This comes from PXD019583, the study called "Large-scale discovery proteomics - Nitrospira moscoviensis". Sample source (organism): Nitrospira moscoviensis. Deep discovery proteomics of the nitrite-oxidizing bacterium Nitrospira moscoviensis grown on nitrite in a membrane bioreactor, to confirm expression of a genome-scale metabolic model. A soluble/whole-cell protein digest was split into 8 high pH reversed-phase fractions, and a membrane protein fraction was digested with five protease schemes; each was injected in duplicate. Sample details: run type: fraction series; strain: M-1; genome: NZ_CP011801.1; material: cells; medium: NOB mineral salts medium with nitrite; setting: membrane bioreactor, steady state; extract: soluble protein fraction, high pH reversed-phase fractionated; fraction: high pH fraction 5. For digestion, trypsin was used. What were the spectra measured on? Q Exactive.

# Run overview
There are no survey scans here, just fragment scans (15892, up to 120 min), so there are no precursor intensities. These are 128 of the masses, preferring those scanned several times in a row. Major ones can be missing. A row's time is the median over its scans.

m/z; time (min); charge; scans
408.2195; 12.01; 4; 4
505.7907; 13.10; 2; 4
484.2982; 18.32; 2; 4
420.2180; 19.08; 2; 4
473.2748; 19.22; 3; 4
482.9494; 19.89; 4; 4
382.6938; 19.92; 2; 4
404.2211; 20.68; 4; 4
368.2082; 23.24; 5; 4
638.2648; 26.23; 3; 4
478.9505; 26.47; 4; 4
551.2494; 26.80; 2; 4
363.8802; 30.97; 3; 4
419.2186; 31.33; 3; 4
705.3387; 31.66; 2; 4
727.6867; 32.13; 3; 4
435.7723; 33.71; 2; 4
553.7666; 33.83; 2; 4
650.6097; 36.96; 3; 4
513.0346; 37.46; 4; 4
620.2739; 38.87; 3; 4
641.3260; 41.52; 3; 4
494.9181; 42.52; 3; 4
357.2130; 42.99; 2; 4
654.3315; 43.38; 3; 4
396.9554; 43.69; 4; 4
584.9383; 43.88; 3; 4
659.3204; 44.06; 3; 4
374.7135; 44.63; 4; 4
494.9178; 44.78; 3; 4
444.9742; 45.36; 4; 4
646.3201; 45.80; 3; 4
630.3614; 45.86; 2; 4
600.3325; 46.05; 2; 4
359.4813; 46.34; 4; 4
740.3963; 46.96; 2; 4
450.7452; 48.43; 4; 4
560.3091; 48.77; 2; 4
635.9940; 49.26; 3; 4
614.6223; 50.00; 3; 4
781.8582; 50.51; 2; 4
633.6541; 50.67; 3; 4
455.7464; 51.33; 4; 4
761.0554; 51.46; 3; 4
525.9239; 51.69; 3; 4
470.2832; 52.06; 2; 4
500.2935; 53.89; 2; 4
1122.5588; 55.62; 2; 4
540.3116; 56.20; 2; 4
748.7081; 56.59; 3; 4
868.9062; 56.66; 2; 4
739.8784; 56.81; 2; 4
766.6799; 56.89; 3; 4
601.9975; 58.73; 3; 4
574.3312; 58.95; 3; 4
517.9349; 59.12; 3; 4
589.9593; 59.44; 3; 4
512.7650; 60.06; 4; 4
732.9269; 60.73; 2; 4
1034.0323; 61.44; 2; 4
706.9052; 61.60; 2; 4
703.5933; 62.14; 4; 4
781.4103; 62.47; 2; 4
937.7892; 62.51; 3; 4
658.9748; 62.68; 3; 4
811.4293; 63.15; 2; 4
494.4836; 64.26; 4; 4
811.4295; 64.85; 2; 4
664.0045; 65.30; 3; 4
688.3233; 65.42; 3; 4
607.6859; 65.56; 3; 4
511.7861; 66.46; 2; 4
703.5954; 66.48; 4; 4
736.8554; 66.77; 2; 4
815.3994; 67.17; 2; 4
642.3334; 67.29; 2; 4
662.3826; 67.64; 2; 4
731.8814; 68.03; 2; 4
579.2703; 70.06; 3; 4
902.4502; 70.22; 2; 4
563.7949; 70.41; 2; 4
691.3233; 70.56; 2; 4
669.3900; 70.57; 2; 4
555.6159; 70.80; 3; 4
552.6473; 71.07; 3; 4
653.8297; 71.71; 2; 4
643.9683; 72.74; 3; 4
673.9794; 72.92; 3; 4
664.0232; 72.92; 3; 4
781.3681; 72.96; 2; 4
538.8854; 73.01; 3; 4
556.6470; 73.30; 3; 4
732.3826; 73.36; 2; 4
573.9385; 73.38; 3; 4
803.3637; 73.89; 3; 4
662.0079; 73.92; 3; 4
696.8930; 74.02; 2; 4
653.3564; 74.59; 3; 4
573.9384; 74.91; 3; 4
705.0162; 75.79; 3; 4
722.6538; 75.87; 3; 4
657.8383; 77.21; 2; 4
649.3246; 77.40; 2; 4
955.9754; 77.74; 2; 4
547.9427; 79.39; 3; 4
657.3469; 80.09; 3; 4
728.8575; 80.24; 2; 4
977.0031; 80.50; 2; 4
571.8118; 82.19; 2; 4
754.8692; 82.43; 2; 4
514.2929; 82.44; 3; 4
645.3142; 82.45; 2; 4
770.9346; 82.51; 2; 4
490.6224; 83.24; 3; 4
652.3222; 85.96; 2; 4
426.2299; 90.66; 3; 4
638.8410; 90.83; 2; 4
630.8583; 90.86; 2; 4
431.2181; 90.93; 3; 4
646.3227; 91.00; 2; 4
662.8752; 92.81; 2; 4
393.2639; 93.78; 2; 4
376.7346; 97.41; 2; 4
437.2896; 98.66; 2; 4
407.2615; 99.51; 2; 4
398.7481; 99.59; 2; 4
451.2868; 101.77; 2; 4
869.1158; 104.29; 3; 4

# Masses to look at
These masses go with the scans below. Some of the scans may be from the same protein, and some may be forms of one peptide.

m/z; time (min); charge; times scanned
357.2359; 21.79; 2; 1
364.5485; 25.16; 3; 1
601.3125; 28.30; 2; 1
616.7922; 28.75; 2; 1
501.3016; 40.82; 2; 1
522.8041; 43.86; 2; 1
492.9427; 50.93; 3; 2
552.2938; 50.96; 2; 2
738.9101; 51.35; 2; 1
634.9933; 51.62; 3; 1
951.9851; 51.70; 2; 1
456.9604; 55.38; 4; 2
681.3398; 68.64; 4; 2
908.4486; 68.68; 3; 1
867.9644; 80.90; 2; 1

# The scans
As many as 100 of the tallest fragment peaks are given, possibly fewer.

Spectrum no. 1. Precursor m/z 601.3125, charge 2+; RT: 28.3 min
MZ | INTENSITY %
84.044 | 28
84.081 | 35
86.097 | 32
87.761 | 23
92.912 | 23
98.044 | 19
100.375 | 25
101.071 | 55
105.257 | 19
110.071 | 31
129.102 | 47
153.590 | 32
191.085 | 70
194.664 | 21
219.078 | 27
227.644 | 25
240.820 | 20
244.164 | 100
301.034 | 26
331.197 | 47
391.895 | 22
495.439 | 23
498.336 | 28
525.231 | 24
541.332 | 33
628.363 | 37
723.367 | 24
Peptide call: M(ox)AQNLSPISPK 0.99
What each peak is: 84.044 imm(Q-NH3); 84.081 imm(K-NH3); 86.097 imm(L/I); 101.071 imm(Q); 129.102 y1-H2O; 191.085 a2; 219.078 b2; 244.164 y2; 331.197 y3; 541.332 y5; 628.363 y6

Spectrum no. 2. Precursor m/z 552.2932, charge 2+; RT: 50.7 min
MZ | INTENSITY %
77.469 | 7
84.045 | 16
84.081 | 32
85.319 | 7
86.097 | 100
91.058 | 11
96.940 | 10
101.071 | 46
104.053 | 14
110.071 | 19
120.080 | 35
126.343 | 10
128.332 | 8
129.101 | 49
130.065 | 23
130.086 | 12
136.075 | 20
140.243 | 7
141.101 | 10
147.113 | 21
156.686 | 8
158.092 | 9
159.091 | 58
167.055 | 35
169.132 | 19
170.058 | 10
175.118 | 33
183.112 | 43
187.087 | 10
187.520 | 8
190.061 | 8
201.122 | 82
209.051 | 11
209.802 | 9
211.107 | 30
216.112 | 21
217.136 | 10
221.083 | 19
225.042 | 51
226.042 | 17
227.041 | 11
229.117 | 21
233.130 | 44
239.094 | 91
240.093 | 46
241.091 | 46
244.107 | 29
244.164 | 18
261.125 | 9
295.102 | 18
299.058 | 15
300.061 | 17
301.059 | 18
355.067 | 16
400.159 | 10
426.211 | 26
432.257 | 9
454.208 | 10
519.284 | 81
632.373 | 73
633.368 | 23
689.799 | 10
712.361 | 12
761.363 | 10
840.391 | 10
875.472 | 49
Peptide call: EVGWISSAVR 0.99
What each peak is: 84.045 imm(E-H2O); 86.097 imm(L/I); 158.092 y1-NH3; 159.091 imm(W); 175.118 y1; 201.122 a2; 211.107 b2-H2O; 229.117 b2; 432.257 y4; 454.208 b4-H2O; 519.284 y5; 632.373 y6; 875.472 y8

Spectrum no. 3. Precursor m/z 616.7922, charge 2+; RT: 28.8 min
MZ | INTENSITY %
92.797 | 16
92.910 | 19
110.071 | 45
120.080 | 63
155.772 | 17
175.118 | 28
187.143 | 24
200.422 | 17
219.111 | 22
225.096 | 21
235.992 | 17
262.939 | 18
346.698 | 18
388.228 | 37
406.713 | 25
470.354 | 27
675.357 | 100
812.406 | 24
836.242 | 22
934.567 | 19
Peptide call: FADSHGMVGVGR 0.90
What each peak is: 110.071 imm(H); 120.080 imm(F); 175.118 y1; 219.111 b2; 225.096 SH internal; 388.228 y4; 406.713 y8++; 675.357 y7; 812.406 y8

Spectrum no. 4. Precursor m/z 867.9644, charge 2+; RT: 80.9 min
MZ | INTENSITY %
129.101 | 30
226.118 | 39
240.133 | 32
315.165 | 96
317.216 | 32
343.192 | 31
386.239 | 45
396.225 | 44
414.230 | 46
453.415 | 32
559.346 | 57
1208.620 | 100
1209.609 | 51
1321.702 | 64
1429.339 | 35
Peptide call: ASVGVIGGSGLYDIEGLK 0.90
What each peak is: 129.101 y1-H2O; 240.133 b3-H2O; 315.165 b4; 317.216 y3; 386.239 a5; 396.225 b5-H2O; 414.230 b5; 559.346 y5; 1208.620 y12; 1321.702 y13

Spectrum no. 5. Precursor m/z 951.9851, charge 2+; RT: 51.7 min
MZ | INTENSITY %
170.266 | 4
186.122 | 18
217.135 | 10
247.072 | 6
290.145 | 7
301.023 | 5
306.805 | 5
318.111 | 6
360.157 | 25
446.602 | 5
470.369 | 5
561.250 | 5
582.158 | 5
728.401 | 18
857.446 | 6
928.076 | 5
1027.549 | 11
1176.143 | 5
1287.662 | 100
Peptide call: LMDAGKPYGIEPIGSQAR 0.90
What each peak is: 186.122 GK internal; 217.135 a2; 247.072 MD internal; 318.111 MDA internal; 360.157 b3; 728.401 y7; 857.446 y8; 1027.549 y10; 1287.662 y12

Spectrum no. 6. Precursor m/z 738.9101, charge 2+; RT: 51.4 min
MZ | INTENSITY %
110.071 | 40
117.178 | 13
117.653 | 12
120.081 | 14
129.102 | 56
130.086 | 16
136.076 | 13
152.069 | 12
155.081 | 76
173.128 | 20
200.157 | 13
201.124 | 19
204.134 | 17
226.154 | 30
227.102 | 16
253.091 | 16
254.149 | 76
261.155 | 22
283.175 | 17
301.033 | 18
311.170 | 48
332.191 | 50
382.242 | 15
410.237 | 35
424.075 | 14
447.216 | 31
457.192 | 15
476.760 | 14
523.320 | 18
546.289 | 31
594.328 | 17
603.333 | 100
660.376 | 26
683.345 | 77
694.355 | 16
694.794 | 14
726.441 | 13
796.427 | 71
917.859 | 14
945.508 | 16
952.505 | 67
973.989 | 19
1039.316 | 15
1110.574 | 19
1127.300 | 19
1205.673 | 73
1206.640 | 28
Peptide call: GTIPGVGVIHVDAGGK 0.99
What each peak is: 110.071 imm(H); 129.102 y1-H2O; 130.086 y1-NH3; 155.081 PG internal; 204.134 y2; 254.149 b3-H2O; 261.155 y3; 311.170 PGVG internal; 332.191 y4; 410.237 PGVGV internal; 447.216 y5; 476.760 y10++; 523.320 PGVGVI internal; 546.289 y6; 594.328 y13-H2O++; 603.333 y13++; 683.345 y7; 796.427 y8; 1205.673 y13

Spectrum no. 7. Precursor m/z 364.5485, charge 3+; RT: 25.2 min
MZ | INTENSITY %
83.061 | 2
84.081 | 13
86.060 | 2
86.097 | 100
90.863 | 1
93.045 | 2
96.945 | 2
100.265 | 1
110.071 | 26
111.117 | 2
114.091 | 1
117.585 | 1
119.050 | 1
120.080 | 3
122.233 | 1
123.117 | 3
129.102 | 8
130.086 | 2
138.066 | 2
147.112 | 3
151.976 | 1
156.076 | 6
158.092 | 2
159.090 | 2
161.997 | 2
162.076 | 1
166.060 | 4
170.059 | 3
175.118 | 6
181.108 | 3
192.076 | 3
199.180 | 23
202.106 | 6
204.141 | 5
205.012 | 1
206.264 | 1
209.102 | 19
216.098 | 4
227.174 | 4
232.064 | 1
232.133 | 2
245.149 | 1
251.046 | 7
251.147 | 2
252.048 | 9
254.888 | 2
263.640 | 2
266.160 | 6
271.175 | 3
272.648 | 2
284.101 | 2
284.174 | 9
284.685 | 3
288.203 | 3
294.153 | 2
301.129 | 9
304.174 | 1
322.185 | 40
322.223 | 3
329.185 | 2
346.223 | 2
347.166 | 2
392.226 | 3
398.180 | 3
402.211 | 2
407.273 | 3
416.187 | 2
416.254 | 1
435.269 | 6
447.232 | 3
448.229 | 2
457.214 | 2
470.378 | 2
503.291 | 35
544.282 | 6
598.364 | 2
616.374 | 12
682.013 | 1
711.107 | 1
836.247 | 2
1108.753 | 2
Peptide call: AHLILPYHK 0.99
What each peak is: 84.081 imm(K-NH3); 86.097 imm(L/I); 110.071 imm(H); 129.102 y1-H2O; 130.086 y1-NH3; 147.112 y1; 181.108 a2; 199.180 LI-CO internal; 209.102 b2; 227.174 LI internal; 251.147 HL internal; 266.160 y2-H2O; 272.648 y4++; 284.174 y2; 301.129 YH internal; 304.174 b3-H2O; 322.185 b3; 329.185 y5++; 398.180 PYH internal; 407.273 a4; 435.269 b4; 447.232 y3; 544.282 y4

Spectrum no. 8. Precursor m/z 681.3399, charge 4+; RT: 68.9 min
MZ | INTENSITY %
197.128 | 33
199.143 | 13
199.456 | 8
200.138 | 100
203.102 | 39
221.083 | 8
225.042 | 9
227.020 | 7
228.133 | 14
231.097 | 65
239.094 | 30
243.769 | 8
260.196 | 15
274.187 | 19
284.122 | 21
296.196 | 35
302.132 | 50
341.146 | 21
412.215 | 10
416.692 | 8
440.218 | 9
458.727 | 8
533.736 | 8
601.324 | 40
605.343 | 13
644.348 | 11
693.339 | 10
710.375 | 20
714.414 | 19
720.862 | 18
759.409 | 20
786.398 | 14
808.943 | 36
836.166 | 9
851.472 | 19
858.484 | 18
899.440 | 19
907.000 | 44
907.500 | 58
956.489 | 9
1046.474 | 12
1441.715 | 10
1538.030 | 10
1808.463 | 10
Peptide call: TEAAPADGVLPEHFYATTHLPTEVR 0.90
What each peak is: 203.102 a2; 231.097 b2; 274.187 y2; 284.122 b3-H2O; 302.132 b3; 341.146 PADG internal; 601.324 y5; 644.348 y11++; 714.414 y6; 786.398 y13++; 851.472 y7; 899.440 y15++

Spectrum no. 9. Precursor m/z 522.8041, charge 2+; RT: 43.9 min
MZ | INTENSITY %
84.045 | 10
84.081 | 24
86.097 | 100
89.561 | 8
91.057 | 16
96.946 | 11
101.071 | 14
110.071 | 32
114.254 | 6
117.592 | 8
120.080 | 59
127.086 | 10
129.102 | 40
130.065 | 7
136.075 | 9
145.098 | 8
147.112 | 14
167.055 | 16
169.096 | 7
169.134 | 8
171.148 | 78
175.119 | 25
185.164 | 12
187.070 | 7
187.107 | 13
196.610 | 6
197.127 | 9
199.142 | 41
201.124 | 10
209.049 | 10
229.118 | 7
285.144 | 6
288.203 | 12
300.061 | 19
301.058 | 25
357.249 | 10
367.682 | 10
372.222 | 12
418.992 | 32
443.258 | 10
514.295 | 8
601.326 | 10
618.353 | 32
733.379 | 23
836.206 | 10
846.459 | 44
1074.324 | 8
Peptide call: VVLDATASLR 0.99
What each peak is: 86.097 imm(L/I); 171.148 a2; 175.119 y1; 187.070 DA internal; 199.142 b2; 201.124 SL internal; 229.118 LD internal; 288.203 y2; 514.295 parent-NH3++; 601.326 y6-NH3; 618.353 y6; 733.379 y7; 846.459 y8

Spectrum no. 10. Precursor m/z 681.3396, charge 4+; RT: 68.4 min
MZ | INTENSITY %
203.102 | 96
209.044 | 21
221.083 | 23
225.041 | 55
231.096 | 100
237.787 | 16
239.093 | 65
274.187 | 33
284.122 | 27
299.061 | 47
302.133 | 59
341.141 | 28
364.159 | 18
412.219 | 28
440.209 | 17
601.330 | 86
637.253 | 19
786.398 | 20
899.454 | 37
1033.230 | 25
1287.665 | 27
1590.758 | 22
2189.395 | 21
The same precursor as scan 8 and at about the same time. Recurring here: scan 8's b2, b3, y2, y5, y13++ and y15++.
Peptide call: TEAAPADGVLPEHFYATTHLPTEVR 0.90
What each peak is: 203.102 a2; 231.096 b2; 274.187 y2; 284.122 b3-H2O; 302.133 b3; 364.159 PEH internal; 601.330 y5; 786.398 y13++; 899.454 y15++; 1287.665 y11

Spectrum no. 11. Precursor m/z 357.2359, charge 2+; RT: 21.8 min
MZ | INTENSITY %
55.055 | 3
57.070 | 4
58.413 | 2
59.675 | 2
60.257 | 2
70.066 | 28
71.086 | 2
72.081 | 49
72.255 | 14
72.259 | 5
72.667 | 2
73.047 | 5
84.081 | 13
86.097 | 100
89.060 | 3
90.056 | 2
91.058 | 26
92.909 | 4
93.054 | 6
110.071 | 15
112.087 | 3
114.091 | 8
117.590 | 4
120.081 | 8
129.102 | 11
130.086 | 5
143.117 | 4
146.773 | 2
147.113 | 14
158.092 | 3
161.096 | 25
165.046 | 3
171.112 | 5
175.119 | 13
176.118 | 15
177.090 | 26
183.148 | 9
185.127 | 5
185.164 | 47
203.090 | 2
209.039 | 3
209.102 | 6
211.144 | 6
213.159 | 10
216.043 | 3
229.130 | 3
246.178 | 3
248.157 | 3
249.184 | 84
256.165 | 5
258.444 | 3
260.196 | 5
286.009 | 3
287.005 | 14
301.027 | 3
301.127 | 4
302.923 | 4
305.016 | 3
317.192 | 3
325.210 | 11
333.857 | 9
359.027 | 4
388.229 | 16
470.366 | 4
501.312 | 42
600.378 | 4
Peptide call: LVLAAAR 0.98
What each peak is: 72.081 imm(V); 86.097 imm(L/I); 112.087 imm(R-NH3); 158.092 y1-NH3; 175.119 y1; 185.164 a2; 213.159 b2; 229.130 y2-NH3; 256.165 LAA internal; 317.192 y3; 388.229 y4; 501.312 y5; 600.378 y6

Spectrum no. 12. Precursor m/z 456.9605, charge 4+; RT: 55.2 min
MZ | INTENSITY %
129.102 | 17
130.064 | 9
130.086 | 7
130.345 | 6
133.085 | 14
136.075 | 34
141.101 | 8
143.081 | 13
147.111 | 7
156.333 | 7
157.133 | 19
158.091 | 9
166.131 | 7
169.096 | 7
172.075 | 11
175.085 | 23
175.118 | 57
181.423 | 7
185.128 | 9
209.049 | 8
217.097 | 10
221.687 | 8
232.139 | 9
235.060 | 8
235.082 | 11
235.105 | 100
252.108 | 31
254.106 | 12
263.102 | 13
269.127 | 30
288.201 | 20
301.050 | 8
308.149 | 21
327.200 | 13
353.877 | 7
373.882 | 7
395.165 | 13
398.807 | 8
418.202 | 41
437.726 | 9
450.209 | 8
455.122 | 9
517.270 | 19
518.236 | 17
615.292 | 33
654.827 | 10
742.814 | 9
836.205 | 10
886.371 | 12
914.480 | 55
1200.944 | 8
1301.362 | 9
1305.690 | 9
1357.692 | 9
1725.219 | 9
Peptide call: none found

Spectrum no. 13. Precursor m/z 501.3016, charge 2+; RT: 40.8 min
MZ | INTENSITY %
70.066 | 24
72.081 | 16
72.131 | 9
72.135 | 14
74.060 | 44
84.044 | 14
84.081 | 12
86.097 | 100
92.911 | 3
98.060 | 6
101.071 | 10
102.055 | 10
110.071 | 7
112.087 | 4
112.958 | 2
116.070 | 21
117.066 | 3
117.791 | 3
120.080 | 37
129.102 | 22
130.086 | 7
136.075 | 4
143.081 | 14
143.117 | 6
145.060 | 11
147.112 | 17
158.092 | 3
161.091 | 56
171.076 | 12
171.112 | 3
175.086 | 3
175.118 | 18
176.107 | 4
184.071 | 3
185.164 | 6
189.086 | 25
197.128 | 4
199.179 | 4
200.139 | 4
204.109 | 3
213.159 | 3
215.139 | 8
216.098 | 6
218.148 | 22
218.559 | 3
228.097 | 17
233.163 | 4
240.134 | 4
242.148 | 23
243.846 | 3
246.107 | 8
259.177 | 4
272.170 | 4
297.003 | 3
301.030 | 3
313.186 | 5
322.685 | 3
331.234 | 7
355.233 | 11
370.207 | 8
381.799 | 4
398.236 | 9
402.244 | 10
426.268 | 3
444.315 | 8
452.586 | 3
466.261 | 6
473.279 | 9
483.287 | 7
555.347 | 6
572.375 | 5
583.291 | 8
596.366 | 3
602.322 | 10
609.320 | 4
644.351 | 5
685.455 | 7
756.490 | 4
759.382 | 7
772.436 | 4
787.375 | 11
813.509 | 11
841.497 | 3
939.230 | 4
Peptide call: TSGALQLIAK 0.99
What each peak is: 74.060 a1; 84.044 imm(Q-NH3); 84.081 imm(K-NH3); 86.097 imm(L/I); 101.071 imm(Q); 117.066 SG-CO internal; 129.102 y1-H2O; 130.086 y1-NH3; 145.060 SG internal; 147.112 y1; 161.091 a2; 171.076 b2-H2O; 189.086 b2; 200.139 y2-H2O; 216.098 SGA internal; 218.148 y2; 228.097 b3-H2O; 242.148 LQ internal; 246.107 b3; 313.186 ALQ internal; 331.234 y3; 355.233 LQL internal; 370.207 GALQ internal; 426.268 ALQL internal; 444.315 y4; 555.347 y5-NH3; 572.375 y5; 685.455 y6; 756.490 y7; 813.509 y8
Another precursor seems to contribute: RPNTGGFGLEAAGVR, charge 3, m/z 501.27; its peaks: 175.118 y1; 402.244 y4; 473.279 y5; 583.291 b6; 602.322 y6; 787.375 b8

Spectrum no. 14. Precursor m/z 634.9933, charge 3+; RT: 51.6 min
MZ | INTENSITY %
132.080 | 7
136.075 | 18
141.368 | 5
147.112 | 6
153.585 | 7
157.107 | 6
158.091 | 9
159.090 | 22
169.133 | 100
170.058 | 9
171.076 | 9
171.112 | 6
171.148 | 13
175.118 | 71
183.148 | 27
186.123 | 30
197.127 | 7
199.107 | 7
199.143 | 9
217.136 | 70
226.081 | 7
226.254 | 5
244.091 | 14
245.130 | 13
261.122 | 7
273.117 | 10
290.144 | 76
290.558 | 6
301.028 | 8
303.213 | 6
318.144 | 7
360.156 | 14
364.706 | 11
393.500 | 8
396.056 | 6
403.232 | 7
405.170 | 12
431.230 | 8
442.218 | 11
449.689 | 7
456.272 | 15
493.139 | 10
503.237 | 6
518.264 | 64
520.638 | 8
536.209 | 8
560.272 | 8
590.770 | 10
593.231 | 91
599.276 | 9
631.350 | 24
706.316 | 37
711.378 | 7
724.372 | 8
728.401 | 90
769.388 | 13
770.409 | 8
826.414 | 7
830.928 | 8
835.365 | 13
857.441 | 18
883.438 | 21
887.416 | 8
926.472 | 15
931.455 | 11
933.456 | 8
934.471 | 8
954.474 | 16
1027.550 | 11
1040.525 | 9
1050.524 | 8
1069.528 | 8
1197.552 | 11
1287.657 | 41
The same neutral mass as scan 5, in a different charge state and at about the same time. Shared peaks include that scan's b3, y7, y8, y10 and y12.
Peptide call: LMDAGKPYGIEPIGSQAR 0.99
What each peak is: 136.075 imm(Y); 157.107 y1-H2O; 158.091 y1-NH3; 175.118 y1; 217.136 a2; 244.091 DAG internal; 245.130 b2; 273.117 GSQ internal; 318.144 PYG internal; 360.156 b3; 364.706 y7++; 431.230 PYGI internal; 518.264 y5; 560.272 PYGIE internal; 599.276 b6-NH3; 631.350 y6; 711.378 y7-NH3; 728.401 y7; 857.441 y8; 933.456 b9; 1027.550 y10; 1287.657 y12
Another precursor seems to contribute: WLRPSEGGANELGMDDR, charge 3, m/z 634.96; its peaks: 290.144 y2; 405.170 y3; 456.272 b3; 536.209 y4; 593.231 y5; 706.316 y6; 826.414 b7; 883.438 b8; 954.474 b9; 1197.552 b11

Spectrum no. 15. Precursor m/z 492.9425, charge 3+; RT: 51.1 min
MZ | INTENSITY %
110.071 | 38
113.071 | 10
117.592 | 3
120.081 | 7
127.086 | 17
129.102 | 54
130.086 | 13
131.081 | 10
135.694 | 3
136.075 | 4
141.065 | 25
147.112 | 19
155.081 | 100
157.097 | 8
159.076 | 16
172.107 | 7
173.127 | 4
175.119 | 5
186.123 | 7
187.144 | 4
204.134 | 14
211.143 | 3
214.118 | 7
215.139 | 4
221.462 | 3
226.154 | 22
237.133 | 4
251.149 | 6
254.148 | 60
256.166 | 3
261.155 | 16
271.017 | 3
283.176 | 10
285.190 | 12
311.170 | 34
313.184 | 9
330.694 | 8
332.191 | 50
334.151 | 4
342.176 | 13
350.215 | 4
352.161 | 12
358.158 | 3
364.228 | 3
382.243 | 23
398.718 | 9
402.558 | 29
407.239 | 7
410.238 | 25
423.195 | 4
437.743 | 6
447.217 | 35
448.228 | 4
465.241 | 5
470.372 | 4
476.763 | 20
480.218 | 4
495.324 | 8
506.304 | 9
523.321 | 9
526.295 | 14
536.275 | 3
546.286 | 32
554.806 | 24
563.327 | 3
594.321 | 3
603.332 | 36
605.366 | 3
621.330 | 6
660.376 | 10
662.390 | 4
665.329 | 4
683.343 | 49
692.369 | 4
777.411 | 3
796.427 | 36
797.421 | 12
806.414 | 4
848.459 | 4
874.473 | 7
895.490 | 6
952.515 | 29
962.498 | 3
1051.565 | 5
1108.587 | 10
Same neutral mass as scan 6, at another charge and at about the same time. Recurring here: that scan's y3, y4, y5, y6, y7, y8, y10++ and y13++.
Peptide call: GTIPGVGVIHVDAGGK 0.99
What each peak is: 110.071 imm(H); 127.086 PG-CO internal; 129.102 y1-H2O; 130.086 y1-NH3; 131.081 y3++; 141.065 b2-H2O; 147.112 y1; 155.081 PG internal; 157.097 GV internal; 159.076 b2; 186.123 y2-H2O; 187.144 TI-CO internal; 204.134 y2; 211.143 IP internal; 214.118 GVG internal; 215.139 TI internal; 237.133 HV internal; 251.149 IH internal; 254.148 b3-H2O; 256.166 VGV internal; 261.155 y3; 311.170 PGVG internal; 313.184 GVGV internal; 332.191 y4; 342.176 y7++; 350.215 VIH internal; 352.161 HVD internal; 398.718 y8++; 402.558 y13+++; 407.239 GVIH internal; 410.238 PGVGV internal; 423.195 HVDA internal; 447.217 y5; 465.241 IHVD internal; 476.763 y10++; 523.321 PGVGVI internal; 526.295 y11++; 546.286 y6; 554.806 y12++; 594.321 y13-H2O++; 603.332 y13++; 665.329 y7-H2O; 683.343 y7; 796.427 y8; 895.490 y9; 952.515 y10

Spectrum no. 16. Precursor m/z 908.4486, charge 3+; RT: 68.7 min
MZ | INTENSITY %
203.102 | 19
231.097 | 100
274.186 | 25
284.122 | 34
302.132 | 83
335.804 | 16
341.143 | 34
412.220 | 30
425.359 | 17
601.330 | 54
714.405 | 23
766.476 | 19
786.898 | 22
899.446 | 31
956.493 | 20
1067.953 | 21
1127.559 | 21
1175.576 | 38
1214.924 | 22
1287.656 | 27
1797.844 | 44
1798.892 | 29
Peptide call: TEAAPADGVLPEHFYATTHLPTEVR as its M+1 isotope 0.90
What each peak is: 203.102 a2; 231.097 b2; 274.186 y2; 284.122 b3-H2O; 302.132 b3; 341.143 PADG internal; 601.330 y5; 714.405 y6; 899.446 y15++; 1175.576 y21++; 1287.656 y11

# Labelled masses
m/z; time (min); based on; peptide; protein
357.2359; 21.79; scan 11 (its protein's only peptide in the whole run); LVLAAAR; bioD (rests on one peptide)
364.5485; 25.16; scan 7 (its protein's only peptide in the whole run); AHLILPYHK; purA (rests on one peptide)
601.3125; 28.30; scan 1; M(ox)AQNLSPISPK; Uncharacterized protein (A0A0K2GJS9)
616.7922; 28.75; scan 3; FADSHGMVGVGR; YncE family protein (A0A0K2GIT7)
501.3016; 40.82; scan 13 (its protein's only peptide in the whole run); TSGALQLIAK; Glycosyltransferase (A0A0K2GIN6) (rests on one peptide)
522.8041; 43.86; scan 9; VVLDATASLR; Uncharacterized protein (A0A0K2GJS9)
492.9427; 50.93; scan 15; GTIPGVGVIHVDAGGK; YncE family protein (A0A0K2GIT7)
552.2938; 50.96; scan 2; EVGWISSAVR; Putative Aminomethyltransferase, glycine cleavage system T protein (A0A0K2G8U3)
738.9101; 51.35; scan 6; GTIPGVGVIHVDAGGK; YncE family protein (A0A0K2GIT7)
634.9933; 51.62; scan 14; LMDAGKPYGIEPIGSQAR; Putative Aminomethyltransferase, glycine cleavage system T protein (A0A0K2G8U3)
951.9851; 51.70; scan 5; LMDAGKPYGIEPIGSQAR; Putative Aminomethyltransferase, glycine cleavage system T protein (A0A0K2G8U3)
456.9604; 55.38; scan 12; no label; -
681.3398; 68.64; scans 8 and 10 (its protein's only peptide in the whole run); TEAAPADGVLPEHFYATTHLPTEVR; ornithine cyclodeaminase (A0A0K2G8K6) (rests on one peptide)
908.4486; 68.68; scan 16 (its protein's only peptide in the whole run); TEAAPADGVLPEHFYATTHLPTEVR as its M+1 isotope; ornithine cyclodeaminase (A0A0K2G8K6) (rests on one peptide)
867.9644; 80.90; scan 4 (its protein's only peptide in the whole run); ASVGVIGGSGLYDIEGLK; mtnP (rests on one peptide)

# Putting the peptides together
- Scans 1 and 9: 2 peptides of Uncharacterized protein (NITMOv2_4842, A0A0K2GJS9). These scans cover residues 426-435 and 480-490 of its 490 residues.
- Scans 2, 5 and 14: 2 peptides of Putative Aminomethyltransferase, glycine cleavage system T protein (NITMOv2_0944, A0A0K2G8U3). These scans cover residues 224-241 and 322-331 of its 373 residues.
- Scans 3, 6 and 15: 2 peptides of YncE family protein (NITMOv2_4499, A0A0K2GIT7). These scans cover residues 285-296 and 368-383 of its 412 residues.